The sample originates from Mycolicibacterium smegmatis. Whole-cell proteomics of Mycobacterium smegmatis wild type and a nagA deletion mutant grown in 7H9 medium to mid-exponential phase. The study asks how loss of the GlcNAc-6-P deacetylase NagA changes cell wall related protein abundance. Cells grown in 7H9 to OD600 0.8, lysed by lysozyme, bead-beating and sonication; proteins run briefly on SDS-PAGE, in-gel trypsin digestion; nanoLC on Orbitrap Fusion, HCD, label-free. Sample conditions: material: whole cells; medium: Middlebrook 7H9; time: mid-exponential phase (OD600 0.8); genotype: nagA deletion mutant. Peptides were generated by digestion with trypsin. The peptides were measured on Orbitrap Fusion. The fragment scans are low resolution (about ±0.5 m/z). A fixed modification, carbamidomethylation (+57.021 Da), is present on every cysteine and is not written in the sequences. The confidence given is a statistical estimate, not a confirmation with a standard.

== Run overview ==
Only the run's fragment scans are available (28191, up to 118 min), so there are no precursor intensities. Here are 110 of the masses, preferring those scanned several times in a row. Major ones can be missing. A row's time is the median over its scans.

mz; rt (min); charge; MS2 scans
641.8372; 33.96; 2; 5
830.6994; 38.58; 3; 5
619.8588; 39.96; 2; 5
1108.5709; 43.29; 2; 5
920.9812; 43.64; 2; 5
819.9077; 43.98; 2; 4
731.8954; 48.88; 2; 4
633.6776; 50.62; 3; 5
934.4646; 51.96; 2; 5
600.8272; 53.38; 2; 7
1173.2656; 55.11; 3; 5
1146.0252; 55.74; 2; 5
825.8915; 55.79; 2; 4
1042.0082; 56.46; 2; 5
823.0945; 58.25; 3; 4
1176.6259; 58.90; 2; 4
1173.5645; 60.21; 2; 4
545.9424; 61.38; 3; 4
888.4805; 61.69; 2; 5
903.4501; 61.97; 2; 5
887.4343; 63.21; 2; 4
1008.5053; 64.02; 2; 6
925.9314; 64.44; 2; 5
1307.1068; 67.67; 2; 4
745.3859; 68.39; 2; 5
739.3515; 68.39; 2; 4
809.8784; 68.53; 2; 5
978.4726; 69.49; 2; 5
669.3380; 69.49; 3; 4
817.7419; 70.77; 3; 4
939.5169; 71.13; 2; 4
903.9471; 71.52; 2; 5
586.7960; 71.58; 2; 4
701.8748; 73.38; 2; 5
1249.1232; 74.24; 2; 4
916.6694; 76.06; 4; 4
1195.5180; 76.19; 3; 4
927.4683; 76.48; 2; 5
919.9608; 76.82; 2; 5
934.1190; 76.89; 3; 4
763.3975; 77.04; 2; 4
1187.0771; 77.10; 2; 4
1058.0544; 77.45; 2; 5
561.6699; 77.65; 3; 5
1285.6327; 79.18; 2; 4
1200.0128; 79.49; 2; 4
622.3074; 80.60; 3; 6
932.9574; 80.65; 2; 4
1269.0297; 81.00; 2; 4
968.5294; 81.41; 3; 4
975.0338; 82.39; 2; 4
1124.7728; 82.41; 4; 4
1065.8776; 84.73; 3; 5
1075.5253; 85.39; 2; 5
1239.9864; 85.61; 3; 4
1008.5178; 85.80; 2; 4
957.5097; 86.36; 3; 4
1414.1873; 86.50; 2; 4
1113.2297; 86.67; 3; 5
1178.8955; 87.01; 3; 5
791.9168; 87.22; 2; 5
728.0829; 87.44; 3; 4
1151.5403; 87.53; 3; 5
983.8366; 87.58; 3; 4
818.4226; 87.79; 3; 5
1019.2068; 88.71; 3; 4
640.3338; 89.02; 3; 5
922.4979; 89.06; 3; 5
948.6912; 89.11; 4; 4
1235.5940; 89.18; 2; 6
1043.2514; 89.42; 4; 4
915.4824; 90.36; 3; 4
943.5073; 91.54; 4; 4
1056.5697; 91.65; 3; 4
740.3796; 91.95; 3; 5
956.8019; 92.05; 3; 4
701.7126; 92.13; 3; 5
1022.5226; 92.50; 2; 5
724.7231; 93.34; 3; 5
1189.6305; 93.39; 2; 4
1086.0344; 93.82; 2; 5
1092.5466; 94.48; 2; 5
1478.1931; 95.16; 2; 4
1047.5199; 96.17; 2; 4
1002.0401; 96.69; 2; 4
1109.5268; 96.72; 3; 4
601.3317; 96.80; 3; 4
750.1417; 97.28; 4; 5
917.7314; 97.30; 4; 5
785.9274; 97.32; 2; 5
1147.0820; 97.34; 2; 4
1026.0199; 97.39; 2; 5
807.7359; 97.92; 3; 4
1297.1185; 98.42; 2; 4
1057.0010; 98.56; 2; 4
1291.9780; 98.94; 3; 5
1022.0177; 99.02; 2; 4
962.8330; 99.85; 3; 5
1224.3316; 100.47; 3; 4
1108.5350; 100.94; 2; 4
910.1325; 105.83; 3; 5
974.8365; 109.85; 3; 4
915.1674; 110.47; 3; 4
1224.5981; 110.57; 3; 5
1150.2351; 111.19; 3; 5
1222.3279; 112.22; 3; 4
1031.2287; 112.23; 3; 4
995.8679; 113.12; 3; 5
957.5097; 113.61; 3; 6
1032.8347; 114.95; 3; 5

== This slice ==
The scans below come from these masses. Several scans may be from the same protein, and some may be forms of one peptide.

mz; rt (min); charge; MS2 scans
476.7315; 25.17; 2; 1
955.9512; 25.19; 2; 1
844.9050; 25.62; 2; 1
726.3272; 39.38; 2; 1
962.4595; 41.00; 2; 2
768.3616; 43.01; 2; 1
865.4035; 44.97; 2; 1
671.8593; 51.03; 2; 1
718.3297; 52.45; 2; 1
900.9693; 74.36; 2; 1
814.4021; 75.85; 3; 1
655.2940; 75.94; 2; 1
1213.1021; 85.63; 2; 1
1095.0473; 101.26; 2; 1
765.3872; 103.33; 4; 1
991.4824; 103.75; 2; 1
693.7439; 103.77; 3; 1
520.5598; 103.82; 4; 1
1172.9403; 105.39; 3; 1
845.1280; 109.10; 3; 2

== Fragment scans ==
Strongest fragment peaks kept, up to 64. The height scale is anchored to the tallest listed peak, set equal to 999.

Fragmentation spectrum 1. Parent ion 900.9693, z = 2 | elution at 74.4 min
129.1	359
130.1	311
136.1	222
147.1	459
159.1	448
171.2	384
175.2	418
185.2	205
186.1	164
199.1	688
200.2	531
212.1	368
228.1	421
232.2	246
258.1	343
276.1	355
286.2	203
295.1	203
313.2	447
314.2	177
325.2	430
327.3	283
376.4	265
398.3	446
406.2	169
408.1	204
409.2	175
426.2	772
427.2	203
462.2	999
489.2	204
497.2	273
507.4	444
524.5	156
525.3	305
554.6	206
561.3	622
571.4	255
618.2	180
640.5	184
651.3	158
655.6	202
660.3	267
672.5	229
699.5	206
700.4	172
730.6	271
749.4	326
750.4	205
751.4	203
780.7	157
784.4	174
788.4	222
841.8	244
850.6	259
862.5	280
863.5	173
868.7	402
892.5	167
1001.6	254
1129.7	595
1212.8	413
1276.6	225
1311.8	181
Interpreted peaks: y3 at 462.2, b4 at 426.2, b2 at 199.1, y4 at 561.3, y10 at 1129.7, y1 at 147.1, imm W at 159.1, b3 at 313.2, a4 at 398.3, b5-H2O at 507.4, a2 at 171.2, y1-H2O at 129.1, y2 at 276.1, y2-H2O at 258.1, b5 at 525.3, a5 at 497.2, y5 at 660.3, y15 2+ at 850.6, y8 at 1001.6, b6 at 672.5, y11 at 1276.6, y6 at 788.4, b4 M+1 at 427.2, b3-H2O at 295.1, a13 at 1311.8
Assignment: TPNLVM[Oxidation]GANVQVVWEK (confident, 99%)

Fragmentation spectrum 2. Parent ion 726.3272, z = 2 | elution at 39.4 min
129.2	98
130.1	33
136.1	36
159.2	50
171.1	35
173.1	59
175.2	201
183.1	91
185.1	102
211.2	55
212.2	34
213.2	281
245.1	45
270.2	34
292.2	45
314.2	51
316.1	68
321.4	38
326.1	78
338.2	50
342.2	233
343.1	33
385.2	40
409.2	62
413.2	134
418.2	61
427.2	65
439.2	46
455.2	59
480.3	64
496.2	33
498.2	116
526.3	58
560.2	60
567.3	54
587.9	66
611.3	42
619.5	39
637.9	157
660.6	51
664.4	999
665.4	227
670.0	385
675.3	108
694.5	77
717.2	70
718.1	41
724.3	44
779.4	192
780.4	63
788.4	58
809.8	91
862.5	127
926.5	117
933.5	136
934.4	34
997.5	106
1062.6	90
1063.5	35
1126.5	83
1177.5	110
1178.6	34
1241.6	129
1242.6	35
Interpreted peaks: y6 at 664.4, y12 2+ at 670.0, y6 M+1 at 665.4, y1 at 175.2, y7 at 779.4, y11 at 1241.6, y8 at 926.5, a5 at 498.2, y9 at 997.5, a2 at 183.1, y10 at 1126.5, b3 at 326.1, a4 at 427.2, y4 at 480.3, y7 M+1 at 780.4, y3 at 409.2, b4 at 455.2, b7 at 788.4, b5 at 526.3, b2 at 211.2, y5 at 567.3, y2 at 338.2, imm Y at 136.1, y11 M+1 at 1242.6
Assignment: LPDEAM[Oxidation]DPSAAYR (confident, 99%)

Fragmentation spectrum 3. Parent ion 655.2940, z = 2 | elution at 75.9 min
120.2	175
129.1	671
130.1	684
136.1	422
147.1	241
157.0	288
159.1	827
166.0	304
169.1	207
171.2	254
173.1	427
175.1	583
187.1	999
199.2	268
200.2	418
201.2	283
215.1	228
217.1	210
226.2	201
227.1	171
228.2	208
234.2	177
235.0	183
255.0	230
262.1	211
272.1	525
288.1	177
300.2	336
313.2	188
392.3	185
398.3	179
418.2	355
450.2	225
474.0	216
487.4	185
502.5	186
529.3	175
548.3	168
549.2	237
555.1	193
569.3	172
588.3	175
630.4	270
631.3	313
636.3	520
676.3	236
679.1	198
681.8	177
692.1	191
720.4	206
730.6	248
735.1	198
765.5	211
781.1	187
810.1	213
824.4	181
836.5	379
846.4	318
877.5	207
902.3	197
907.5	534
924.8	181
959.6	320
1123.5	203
Interpreted peaks: b2 at 187.1, y1 at 175.1, y8 at 907.5, y5 at 636.3, y7 at 836.5, y1-H2O at 157.0, y2-NH3 at 215.1, y4 at 450.2, b5 at 474.0, y6 at 765.5, b2-H2O at 169.1, y10 at 1123.5
Assignment: DASEAAEWFAGR (confident, 99%)

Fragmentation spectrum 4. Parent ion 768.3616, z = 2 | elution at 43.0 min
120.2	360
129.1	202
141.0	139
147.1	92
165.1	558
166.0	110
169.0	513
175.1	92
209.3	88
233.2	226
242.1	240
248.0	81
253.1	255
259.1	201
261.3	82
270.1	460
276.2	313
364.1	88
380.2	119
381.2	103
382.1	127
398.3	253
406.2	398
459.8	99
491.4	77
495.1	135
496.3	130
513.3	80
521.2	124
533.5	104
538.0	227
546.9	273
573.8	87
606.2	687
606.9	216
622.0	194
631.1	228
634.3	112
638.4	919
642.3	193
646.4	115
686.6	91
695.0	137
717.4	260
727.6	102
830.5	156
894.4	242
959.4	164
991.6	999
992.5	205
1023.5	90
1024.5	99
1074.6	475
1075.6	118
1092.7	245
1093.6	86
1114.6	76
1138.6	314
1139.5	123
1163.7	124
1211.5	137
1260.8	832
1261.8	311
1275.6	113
Interpreted peaks: y11 2+ at 638.4, y4 at 406.2, y10 at 1138.6, b3 at 398.3, y8 at 894.4, a2 at 233.2, b5 at 642.3, y12 2+ at 695.0, b4-H2O at 495.1, y5 at 521.2, y10 M+1 at 1139.5, b3-H2O at 380.2, y11 at 1275.6, y6 at 634.3, y1 at 175.1, y9 at 1023.5, b2 at 261.3, b4 at 513.3
Assignment: FIHDELM[Oxidation]LDGSSR (confident, 99%)

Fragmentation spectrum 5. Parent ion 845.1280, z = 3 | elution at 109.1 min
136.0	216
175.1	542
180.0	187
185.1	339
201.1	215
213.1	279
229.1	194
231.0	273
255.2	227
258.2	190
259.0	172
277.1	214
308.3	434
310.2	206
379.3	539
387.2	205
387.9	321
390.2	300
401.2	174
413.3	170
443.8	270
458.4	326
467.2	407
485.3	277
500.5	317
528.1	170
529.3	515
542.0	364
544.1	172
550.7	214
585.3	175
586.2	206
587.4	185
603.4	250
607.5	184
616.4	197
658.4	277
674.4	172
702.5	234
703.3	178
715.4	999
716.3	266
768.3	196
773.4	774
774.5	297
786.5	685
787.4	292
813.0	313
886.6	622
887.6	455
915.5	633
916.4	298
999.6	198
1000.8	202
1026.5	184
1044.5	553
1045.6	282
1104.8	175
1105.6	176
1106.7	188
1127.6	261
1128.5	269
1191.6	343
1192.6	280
Interpreted peaks: y7 at 715.4, b8 at 773.4, y8 at 786.5, y9 at 915.5, b9 at 886.6, y10 at 1044.5, y1 at 175.1, b4 at 379.3, y5 at 529.3, b9 M+1 at 887.6, b3 at 308.3, y11 at 1191.6, y4 at 458.4, b10 2+ at 500.5, b8 M+1 at 774.5, y8 M+1 at 787.4, y10 M+1 at 1045.6, y11 M+1 at 1192.6, y6 at 658.4, b9 2+ at 443.8, y7 M+1 at 716.3, b7 at 702.5, y3 2+ at 201.1, b8 2+ at 387.2, b10 at 999.6, y10-H2O at 1026.5, y21-H2O 2+ at 1104.8, y3 at 401.2
Assignment: VAHAPLLALLTELM[Oxidation]EEAGEAGLLR (confident, 99%)

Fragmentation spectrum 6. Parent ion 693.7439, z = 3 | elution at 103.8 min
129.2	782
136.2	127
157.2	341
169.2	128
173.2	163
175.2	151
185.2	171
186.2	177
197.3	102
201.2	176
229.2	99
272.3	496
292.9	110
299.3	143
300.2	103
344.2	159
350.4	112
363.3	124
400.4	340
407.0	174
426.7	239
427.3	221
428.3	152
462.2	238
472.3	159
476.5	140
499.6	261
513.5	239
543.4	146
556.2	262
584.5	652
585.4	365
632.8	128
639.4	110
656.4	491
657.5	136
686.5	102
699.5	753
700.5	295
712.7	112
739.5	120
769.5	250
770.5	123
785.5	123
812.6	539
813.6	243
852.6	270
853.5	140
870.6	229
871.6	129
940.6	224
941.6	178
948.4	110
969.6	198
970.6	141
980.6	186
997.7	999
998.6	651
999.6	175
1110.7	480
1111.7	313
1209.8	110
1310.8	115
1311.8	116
Interpreted peaks: y9 at 997.7, y6 at 699.5, y5 at 584.5, y9 M+1 at 998.6, y7 at 812.6, y2 at 272.3, b6 at 656.4, y10 at 1110.7, a2 or y1-H2O at 157.2, y3 at 400.4, y10 M+1 at 1111.7, y6 M+1 at 700.5, b8-H2O at 852.6, y10 2+ at 556.2, y9 2+ at 499.6, b7 at 769.5, y7 M+1 at 813.6, y4 at 513.5, b8 at 870.6, y8 at 940.6, b9 at 969.6, y9-NH3 at 980.6, y7 2+ at 407.0, b2 at 185.2, y1 at 175.2, b5 at 543.4, b9 M+1 at 970.6, b9-H2O 2+ at 476.5, b6 M+1 at 657.5, b8 M+1 at 871.6, y17 3+ at 632.8, b7 M+1 at 770.5, b14-H2O 2+ at 739.5, y12 M+1 at 1311.8, y12 at 1310.8, y13 2+ at 712.7, y6 2+ at 350.4, b6-NH3 at 639.4, y11 at 1209.8, y5 2+ at 292.9, y17 2+ at 948.4
Assignment: ALKDDIITVLGQLDALKPR (confident, 99%)

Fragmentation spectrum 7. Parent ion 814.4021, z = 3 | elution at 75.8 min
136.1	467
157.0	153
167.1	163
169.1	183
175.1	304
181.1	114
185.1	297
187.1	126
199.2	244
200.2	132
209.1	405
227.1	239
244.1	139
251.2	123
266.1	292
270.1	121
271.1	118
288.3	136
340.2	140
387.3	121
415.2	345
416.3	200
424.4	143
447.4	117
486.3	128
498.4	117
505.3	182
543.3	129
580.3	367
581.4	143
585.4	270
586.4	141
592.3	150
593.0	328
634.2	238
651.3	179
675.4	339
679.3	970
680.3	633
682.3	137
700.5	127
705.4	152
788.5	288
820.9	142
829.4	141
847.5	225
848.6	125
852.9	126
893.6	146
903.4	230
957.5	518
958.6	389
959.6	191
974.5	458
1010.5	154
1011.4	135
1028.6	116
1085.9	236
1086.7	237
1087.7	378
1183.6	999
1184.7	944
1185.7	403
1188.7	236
Interpreted peaks: y11 at 1183.6, b6 at 679.3, y11 M+1 at 1184.7, y9 at 957.5, imm Y at 136.1, b2 at 209.1, y9 M+1 at 958.6, b5 at 580.3, y1 at 175.1, b3 at 266.1, y5 at 585.4, y10 at 1086.7, b8 at 847.5, a6 at 651.3, b9 at 1010.5, y11 2+ at 592.3, b8 2+ at 424.4, b5 M+1 at 581.4, y7 at 829.4, b6 2+ at 340.2, y2 at 288.3, y4 at 486.3, y6 at 700.5, b8 M+1 at 848.6, y3 at 387.3, a2 at 181.1
Assignment: AHGWQVPAYTM[Oxidation]PEGAEDVVVLR (confident, 99%)

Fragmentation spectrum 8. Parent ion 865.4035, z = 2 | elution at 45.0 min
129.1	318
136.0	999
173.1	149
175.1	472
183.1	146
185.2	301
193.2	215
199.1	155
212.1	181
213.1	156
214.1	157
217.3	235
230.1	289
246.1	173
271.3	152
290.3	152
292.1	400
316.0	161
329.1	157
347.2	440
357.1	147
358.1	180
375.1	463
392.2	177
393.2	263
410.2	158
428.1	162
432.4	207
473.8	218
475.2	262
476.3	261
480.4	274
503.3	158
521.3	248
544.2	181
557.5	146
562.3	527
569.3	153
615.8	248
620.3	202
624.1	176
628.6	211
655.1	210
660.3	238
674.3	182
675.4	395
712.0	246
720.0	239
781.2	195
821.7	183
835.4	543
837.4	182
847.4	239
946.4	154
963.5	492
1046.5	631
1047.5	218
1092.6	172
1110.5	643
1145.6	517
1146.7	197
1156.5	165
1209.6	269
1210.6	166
Interpreted peaks: imm Y at 136.0, y9 at 1110.5, y7 at 835.4, y5 at 562.3, y8 at 963.5, y1 at 175.1, b4-H2O at 375.1, y3 at 347.2, b3 at 292.1, y6 at 675.4, b2 at 129.1, y10 at 1209.6, b4 at 393.2, y4 at 475.2, b5 at 521.3, y12 2+ at 720.0, b6 at 620.3, y2 at 246.1, y10 M+1 at 1210.6, b5-H2O at 503.3, y8-NH3 at 946.4
Assignment: AGYTQVM[Oxidation]QCLSQTAR (confident, 99%)

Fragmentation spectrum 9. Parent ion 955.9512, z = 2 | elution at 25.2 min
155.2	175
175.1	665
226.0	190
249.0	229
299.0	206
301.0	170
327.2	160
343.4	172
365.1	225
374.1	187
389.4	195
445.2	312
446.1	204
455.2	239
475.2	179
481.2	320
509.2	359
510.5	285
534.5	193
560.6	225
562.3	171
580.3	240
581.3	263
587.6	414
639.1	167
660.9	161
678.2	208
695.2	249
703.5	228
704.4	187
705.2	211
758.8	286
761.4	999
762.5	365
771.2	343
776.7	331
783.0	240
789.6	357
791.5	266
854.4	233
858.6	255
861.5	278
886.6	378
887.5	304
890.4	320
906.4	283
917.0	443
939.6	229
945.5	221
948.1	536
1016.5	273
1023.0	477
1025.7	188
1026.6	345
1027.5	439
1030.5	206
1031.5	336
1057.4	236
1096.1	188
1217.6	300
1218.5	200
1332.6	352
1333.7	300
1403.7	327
Interpreted peaks: y8 at 761.4, y1 at 175.1, y8 M+1 at 762.5, b5 at 509.2, a5 at 481.2, y4 at 445.2, b7 at 695.2, b6 at 580.3, b7-NH3 at 678.2, y11 at 1030.5, b3-H2O at 226.0, y3 at 374.1, b6-H2O at 562.3
Assignment: GSVQHADADAVVGGSDAQAR (confident, 99%)

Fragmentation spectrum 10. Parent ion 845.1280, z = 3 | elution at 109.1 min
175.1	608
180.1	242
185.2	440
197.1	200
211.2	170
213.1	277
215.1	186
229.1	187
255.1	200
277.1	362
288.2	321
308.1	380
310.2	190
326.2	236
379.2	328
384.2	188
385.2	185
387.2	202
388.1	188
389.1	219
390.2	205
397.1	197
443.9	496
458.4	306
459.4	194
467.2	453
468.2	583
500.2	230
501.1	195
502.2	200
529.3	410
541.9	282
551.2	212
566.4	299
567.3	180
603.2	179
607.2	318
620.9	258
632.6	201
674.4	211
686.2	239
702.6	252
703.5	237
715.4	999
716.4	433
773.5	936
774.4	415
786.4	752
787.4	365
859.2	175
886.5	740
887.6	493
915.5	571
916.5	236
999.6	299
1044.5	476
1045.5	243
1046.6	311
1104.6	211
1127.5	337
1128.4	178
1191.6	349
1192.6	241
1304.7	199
Same precursor as scan 5 and at about the same time. The peaks in common include scan 5's y1, y4, y5, y7, y8, y9, y10 and y11.
Interpreted peaks: y7 at 715.4, b8 at 773.5, y8 at 786.4, b9 at 886.5, y1 at 175.1, y9 at 915.5, b9 2+ at 443.9, b9 M+1 at 887.6, y10 at 1044.5, y7 M+1 at 716.4, b8 M+1 at 774.4, y5 at 529.3, b3 at 308.1, y8 M+1 at 787.4, y11 at 1191.6, b4 at 379.2, y2 at 288.2, y4 at 458.4, b10 at 999.6, y10 M+1 at 1045.5, y11 M+1 at 1192.6, b10 2+ at 500.2, y21-H2O 2+ at 1104.6, a7 at 674.4, b8 2+ at 387.2, y12 at 1304.7, y3-NH3 at 384.2
Assignment: VAHAPLLALLTELM[Oxidation]EEAGEAGLLR (confident, 99%)

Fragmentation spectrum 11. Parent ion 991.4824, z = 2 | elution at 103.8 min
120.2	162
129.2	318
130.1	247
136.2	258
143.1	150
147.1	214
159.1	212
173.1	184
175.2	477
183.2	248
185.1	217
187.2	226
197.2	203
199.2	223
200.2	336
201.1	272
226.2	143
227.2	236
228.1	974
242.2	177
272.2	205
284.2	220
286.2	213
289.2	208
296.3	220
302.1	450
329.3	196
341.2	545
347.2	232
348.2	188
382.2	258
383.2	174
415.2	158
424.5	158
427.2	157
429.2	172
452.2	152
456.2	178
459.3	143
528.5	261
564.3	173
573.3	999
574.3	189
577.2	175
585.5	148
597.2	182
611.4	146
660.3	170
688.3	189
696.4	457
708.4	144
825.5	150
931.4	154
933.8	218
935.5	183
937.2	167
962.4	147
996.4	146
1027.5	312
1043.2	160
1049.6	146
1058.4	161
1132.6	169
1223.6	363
Interpreted peaks: y5 at 573.3, b2 at 228.1, b3 at 341.2, y10 at 1223.6, a2 at 200.2, y1-H2O at 129.2, y3 at 347.2, y1 at 147.1, imm W at 159.1, y5 M+1 at 574.3, y6 at 688.3, b6 at 660.3
Assignment: LNLATFVTTWM[Oxidation]DPEAEK (confident, 99%)

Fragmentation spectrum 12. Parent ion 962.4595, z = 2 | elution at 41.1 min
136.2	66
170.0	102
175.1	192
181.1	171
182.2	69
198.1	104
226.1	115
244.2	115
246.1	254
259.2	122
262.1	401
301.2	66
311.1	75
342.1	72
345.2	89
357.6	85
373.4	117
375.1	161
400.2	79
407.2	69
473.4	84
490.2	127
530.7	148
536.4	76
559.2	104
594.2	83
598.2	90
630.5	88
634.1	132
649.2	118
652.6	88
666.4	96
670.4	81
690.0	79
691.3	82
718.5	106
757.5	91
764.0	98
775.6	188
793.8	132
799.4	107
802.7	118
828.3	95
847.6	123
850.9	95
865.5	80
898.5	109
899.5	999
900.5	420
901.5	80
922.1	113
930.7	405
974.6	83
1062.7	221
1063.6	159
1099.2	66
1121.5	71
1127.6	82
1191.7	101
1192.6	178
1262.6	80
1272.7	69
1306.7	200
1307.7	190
Interpreted peaks: y9 at 899.5, y9 M+1 at 900.5, b2 at 262.1, y2 at 246.1, y12 at 1306.7, y1 at 175.1, y12 M+1 at 1307.7, y14 2+ or b14 2+ at 775.6, b3 or y3 at 375.1, b4 at 490.2, b2-H2O at 244.2, y5 at 559.2, y11 at 1191.7, y6 at 630.5, imm Y at 136.2
Assignment: NM[Oxidation]IDKDEYPATAAIEAR (confident, 99%)

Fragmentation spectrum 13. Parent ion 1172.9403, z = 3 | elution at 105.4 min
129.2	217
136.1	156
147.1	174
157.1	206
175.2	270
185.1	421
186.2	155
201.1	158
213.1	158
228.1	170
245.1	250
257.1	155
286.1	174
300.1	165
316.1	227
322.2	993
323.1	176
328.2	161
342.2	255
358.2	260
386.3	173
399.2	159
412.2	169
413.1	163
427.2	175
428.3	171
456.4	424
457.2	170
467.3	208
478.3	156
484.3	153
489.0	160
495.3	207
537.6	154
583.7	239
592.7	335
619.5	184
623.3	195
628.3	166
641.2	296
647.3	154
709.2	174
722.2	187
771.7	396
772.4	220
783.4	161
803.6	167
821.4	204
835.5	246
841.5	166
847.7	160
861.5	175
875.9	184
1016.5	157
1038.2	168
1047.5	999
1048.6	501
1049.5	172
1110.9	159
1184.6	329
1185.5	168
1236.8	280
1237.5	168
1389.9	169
Interpreted peaks: y8 at 1047.5, y2 at 322.2, y8 M+1 at 1048.6, b2 at 185.1, y12 2+ at 771.7, y9 2+ at 592.7, y9 at 1184.6, b8 at 641.2, y1 at 175.2, a5 at 342.2, y6 at 835.5, a2 or y1-H2O at 157.1, y4 at 623.3, b6 at 427.2, a3 at 228.1, y9 M+1 at 1185.5
Assignment: LAAGGGVDVPVHVDAASGGFVVPFIHPDLVWDFR (fairly confident, 90%)

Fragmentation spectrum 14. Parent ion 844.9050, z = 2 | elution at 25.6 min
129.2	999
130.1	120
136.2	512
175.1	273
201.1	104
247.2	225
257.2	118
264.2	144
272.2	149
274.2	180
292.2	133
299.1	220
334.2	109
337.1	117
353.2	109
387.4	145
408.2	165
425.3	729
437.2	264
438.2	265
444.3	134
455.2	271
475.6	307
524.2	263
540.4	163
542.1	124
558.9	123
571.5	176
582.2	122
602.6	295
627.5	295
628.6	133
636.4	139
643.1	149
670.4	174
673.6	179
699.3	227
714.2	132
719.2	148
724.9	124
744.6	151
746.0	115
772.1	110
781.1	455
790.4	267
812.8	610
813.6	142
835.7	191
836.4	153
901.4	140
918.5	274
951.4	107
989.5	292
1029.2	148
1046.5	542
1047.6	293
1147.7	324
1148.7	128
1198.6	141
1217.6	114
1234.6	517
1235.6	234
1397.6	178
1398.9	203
Interpreted peaks: y3 at 425.3, y9 at 1046.5, y11 at 1234.6, imm Y at 136.2, y13 2+ at 781.1, y10 at 1147.7, y9 M+1 at 1047.6, y8 at 989.5, y7 at 918.5, y1 at 175.1, b3 at 455.2, y6 at 790.4, b3-NH3 at 438.2, b3-H2O at 437.2, y11 M+1 at 1235.6, y12 2+ at 699.3, b2-H2O at 274.2, y12 at 1397.6, y3-NH3 at 408.2, y4 at 540.4, a2 at 264.2, b2 at 292.2, y10 M+1 at 1148.7
Assignment: KYYSTGAQYSDHLR (confident, 99%)

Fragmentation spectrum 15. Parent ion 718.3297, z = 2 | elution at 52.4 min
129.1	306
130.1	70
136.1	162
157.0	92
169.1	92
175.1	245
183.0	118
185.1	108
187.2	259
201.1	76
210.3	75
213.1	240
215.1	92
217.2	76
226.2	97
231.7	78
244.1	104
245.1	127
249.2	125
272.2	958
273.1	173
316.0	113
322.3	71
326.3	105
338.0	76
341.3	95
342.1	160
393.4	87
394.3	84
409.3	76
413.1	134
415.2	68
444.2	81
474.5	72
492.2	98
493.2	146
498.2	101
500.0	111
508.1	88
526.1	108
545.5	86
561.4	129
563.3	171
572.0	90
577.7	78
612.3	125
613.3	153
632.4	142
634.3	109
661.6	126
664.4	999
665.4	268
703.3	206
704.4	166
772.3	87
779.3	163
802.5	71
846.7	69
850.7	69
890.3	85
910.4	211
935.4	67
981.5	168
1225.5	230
Against scan 2, the neutral mass is about 15.99 Da lighter. Recurring here: that scan's b3, b5, y1, y3, y6 and y7. Shifted by that mass: scan 2's b7 to 772.3, y8 to 910.4, y9 to 981.5, y11 to 1225.5.
Interpreted peaks: y6 at 664.4, y6 M+1 at 665.4, y1 at 175.1, y11 at 1225.5, y8 at 910.4, y9 at 981.5, y7 at 779.3, imm Y at 136.1, y11 2+ at 613.3, b5 at 526.1, b3 at 326.3, a5 at 498.2, b7 at 772.3, y3 at 409.3
Assignment: LPDEAMDPSAAYR (confident, 99%)

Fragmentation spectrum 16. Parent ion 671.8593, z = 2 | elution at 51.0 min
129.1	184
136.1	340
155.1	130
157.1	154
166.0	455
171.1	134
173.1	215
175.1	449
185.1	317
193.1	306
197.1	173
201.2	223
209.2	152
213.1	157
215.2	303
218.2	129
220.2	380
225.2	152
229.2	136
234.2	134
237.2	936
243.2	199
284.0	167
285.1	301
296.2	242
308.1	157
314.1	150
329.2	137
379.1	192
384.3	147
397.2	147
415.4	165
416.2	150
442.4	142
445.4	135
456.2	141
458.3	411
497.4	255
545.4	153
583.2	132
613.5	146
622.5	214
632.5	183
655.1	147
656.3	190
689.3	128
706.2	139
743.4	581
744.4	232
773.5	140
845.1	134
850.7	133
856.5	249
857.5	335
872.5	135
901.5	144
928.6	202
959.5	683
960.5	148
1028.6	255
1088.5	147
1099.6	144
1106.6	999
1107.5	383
Interpreted peaks: y9 at 1106.6, b2 at 237.2, y8 at 959.5, y1 at 175.1, y9 M+1 at 1107.5, y2-H2O at 285.1, y10 2+ at 622.5, y1-H2O at 157.1, y4 at 545.4, a2 at 209.2, y8 M+1 at 960.5, b3 at 384.3, y9-H2O at 1088.5, y6 at 773.5, y7 at 872.5
Assignment: VHFSVVEELQR (confident, 99%)

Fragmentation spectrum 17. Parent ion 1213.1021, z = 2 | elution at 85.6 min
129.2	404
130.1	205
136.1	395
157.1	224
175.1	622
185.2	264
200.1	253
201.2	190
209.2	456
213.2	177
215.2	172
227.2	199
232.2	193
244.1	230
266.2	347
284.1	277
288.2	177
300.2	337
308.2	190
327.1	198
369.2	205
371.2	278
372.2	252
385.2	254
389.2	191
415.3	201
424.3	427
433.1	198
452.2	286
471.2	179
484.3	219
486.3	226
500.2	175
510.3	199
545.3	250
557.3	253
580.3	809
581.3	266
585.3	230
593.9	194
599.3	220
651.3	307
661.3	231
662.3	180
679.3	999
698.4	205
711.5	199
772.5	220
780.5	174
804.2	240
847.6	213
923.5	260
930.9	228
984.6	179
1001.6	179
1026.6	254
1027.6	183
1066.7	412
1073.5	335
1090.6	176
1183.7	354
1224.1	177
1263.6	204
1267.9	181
Compared with scan 7, the neutral mass is about 15.99 Da lighter. The peaks in common include that scan's b3, b5, b6, y1, y2, y4, y5 and y11.
Interpreted peaks: b6 at 679.3, b5 at 580.3, y1 at 175.1, b2 at 209.2, a4 at 424.3, imm Y at 136.1, y11 at 1183.7, b3 at 266.2, b4 at 452.2, b5 M+1 at 581.3, y17 2+ at 923.5, b6-H2O at 661.3, y5 at 585.3, y4 at 486.3, y1-H2O at 157.1, y3-H2O at 369.2, y2 at 288.2
Assignment: AHGWQVPAYTMPEGAEDVVVLR (confident, 99%)

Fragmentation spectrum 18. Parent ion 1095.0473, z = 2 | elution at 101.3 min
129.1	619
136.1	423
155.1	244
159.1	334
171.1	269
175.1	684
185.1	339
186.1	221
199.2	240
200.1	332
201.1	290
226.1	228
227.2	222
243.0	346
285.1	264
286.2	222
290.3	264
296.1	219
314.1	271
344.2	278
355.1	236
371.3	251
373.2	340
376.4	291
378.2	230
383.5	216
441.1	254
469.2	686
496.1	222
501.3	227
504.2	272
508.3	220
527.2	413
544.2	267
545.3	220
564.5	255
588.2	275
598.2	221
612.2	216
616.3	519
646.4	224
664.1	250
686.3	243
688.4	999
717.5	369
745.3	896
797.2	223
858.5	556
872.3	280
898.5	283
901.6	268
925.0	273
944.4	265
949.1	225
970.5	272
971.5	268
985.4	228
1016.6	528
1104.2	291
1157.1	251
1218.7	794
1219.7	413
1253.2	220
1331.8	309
Interpreted peaks: y6 at 688.4, b6 at 745.3, y12 at 1218.7, b4 at 469.2, y1 or a2 at 175.1, b7 at 858.5, y10 at 1016.6, b5 at 616.3, y12 M+1 at 1219.7, b2-H2O at 185.1, y13 at 1331.8, y8 at 872.3, a5 at 588.2, b3-H2O at 314.1, a4 at 441.1, b5-H2O at 598.2
Assignment: DSEHFELISDGSAIPVVAFR (confident, 99%)

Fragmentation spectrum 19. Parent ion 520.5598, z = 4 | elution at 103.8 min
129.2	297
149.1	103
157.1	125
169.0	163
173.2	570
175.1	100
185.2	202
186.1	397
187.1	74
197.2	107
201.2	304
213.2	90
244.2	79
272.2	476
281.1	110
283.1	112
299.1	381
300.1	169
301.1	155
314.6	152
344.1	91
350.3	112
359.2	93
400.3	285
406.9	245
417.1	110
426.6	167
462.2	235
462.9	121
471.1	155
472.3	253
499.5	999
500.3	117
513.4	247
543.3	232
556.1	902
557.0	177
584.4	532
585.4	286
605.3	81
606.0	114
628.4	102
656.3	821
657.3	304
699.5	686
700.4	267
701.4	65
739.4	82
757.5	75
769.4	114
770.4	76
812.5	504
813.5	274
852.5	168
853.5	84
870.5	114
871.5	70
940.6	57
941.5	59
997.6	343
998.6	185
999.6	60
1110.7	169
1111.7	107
The same neutral mass as scan 6, at another charge and at about the same time. Recurring here: scan 6's y6 2+, y7, y7 2+, y8, y9, y9 2+, y10 and y10 2+.
Interpreted peaks: y9 2+ at 499.5, y10 2+ at 556.1, b6 or y12 2+ at 656.3, y6 at 699.5, y5 at 584.4, y7 at 812.5, y2 at 272.2, y9 at 997.6, y3 at 400.3, y7 M+1 at 813.5, y6 M+1 at 700.4, y4 at 513.4, y7 2+ at 406.9, b5 at 543.3, b2 at 185.2, y9 M+1 at 998.6, y10 at 1110.7, b8-H2O at 852.5, b8 at 870.5, b7 or y14 2+ at 769.4, y6 2+ at 350.3, y10 M+1 at 1111.7, a6 at 628.4, y1 at 175.1, b14-H2O 2+ at 739.4, y11 2+ at 605.3, b8 M+1 at 871.5, y8 at 940.6
Assignment: ALKDDIITVLGQLDALKPR (confident, 99%)

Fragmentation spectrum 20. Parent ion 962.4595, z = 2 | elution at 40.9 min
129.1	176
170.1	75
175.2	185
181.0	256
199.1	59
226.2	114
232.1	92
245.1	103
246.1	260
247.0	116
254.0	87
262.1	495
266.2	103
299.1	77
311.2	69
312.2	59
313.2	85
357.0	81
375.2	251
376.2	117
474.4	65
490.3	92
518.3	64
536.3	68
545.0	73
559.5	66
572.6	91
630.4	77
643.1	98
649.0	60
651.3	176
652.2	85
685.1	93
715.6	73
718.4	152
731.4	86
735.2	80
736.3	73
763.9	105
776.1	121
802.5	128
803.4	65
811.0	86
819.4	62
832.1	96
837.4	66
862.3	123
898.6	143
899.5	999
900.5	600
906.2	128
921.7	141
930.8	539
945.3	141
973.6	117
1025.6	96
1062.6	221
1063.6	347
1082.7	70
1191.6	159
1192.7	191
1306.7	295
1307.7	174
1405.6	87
The same precursor as scan 12 and at about the same time. The peaks in common include that scan's b4, y1, y2, y5, y6, y9, y11 and y12.
Interpreted peaks: y9 at 899.5, y9 M+1 at 900.5, b2 at 262.1, y12 at 1306.7, y2 at 246.1, y3 or b3 at 375.2, y10 at 1062.6, y1 at 175.2, y12 M+1 at 1307.7, y11 at 1191.6, y8 at 802.5, b7 at 862.3, b2-NH3 at 245.1, b8 at 1025.6, y15 2+ at 832.1, b4 at 490.3, y7 at 731.4, y6 at 630.4, y5 at 559.5, y8 M+1 at 803.4
Assignment: NM[Oxidation]IDKDEYPATAAIEAR (confident, 99%)

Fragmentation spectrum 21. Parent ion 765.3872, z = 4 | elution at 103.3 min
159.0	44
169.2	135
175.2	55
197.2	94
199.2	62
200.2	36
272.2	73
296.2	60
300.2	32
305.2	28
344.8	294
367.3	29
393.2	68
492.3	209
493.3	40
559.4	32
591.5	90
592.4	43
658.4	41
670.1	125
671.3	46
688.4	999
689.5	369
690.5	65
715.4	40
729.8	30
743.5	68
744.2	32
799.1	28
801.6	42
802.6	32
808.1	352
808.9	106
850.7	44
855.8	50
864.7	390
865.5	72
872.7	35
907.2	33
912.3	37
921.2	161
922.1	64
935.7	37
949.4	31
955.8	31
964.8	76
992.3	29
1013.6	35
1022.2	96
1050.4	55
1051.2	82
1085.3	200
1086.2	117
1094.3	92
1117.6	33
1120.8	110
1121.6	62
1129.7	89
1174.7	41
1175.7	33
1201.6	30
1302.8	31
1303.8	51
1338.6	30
Against scan 18, this peptide measures about 869.44 Da heavier. Shared peaks include scan 18's y6 and y8. Moved by the same mass: scan 18's b4 to 1338.6 (b11 here).
Interpreted peaks: y6 at 688.4, b14 2+ at 864.7, y6 M+1 at 689.5, b13 2+ at 808.1, y6 2+ at 344.8, y4 at 492.3, b19-H2O 2+ at 1085.3, b15 2+ at 921.2, b11 2+ at 670.1, b20-H2O 2+ at 1120.8, b17 2+ at 1022.2, y3 2+ at 197.2, b19 2+ at 1094.3, y5 at 591.5, b20 2+ at 1129.7, b16 2+ at 964.8, a2 at 272.2, y3 at 393.2, b12 2+ at 743.5, y5 2+ at 296.2, y1 at 175.2, y5 M+1 at 592.4, y7 at 801.6, y8 at 872.7, b2 at 300.2, b11 at 1338.6, y2-NH3 at 305.2
Assignment: WLGDELRDSEHFELISDGSAIPVVAFR (confident, 99%)

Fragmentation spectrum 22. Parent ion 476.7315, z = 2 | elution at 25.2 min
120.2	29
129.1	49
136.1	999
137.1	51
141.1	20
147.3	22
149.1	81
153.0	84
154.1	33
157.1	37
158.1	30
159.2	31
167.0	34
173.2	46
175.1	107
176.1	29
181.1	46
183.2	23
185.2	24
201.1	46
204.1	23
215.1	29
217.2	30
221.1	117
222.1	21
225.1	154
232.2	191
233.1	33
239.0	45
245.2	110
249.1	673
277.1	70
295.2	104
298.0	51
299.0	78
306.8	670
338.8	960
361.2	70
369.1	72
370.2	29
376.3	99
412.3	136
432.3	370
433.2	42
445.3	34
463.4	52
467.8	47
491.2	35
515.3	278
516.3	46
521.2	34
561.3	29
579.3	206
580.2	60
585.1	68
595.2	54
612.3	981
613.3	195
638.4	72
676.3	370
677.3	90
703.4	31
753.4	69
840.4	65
Interpreted peaks: y6 2+ at 338.8, a2 at 249.1, y4 at 432.3, y6 at 676.3, y5 at 579.3, y2 at 232.2, y1 at 175.1, y6 M+1 at 677.3, y3 at 361.2, y5 M+1 at 580.2, y4 M+1 at 433.2, b4 at 521.2, b6-H2O at 703.4, y2-NH3 at 215.1, y5-H2O at 561.3
Assignment: YLPM[Oxidation]AEGR (confident, 99%)

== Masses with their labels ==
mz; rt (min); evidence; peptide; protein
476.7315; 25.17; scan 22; YLPM[Oxidation]AEGR; gadB
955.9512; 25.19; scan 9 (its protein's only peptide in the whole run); GSVQHADADAVVGGSDAQAR; Mmpl (I7FWY3) (rests on one peptide)
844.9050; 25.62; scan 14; KYYSTGAQYSDHLR; Acyl-CoA dehydrogenase (I7FLM8)
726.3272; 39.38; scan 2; LPDEAM[Oxidation]DPSAAYR; gadB
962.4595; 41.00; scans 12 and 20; NM[Oxidation]IDKDEYPATAAIEAR; gadB
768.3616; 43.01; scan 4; FIHDELM[Oxidation]LDGSSR; gadB
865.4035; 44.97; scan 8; AGYTQVM[Oxidation]QCLSQTAR; gadB
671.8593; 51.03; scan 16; VHFSVVEELQR; Acyl-CoA dehydrogenase (I7FLM8)
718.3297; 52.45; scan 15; LPDEAMDPSAAYR; gadB
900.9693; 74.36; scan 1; TPNLVM[Oxidation]GANVQVVWEK; gadB
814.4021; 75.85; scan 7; AHGWQVPAYTM[Oxidation]PEGAEDVVVLR; gadB
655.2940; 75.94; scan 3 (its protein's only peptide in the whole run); DASEAAEWFAGR; Smu12A (I7G6K2) (rests on one peptide)
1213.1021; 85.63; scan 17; AHGWQVPAYTMPEGAEDVVVLR; gadB
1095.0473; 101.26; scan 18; DSEHFELISDGSAIPVVAFR; gadB
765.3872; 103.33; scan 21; WLGDELRDSEHFELISDGSAIPVVAFR; gadB
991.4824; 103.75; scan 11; LNLATFVTTWM[Oxidation]DPEAEK; gadB
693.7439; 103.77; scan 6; ALKDDIITVLGQLDALKPR; gadB
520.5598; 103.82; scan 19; ALKDDIITVLGQLDALKPR; gadB
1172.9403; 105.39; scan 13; LAAGGGVDVPVHVDAASGGFVVPFIHPDLVWDFR; gadB
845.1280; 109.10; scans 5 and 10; VAHAPLLALLTELM[Oxidation]EEAGEAGLLR; Transcriptional regulator, TetR family (I7G658)

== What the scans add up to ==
- Scans 1, 2, 4, 6, 7, 8, 11, 12, 13, 15, 17, 18, 19, 20, 21 and 22: 12 peptides of Glutamate decarboxylase (gadB, I7G5Y1). These scans cover residues 37-79, 88-104, 160-175, 186-193, 237-270, 344-385, 403-424 and 438-456 of its 467 residues.
- Scans 14 and 16: 2 peptides of Acyl-CoA dehydrogenase (MSMEI_3175, I7FLM8). These scans cover residues 93-103 and 158-171 of its 406 residues.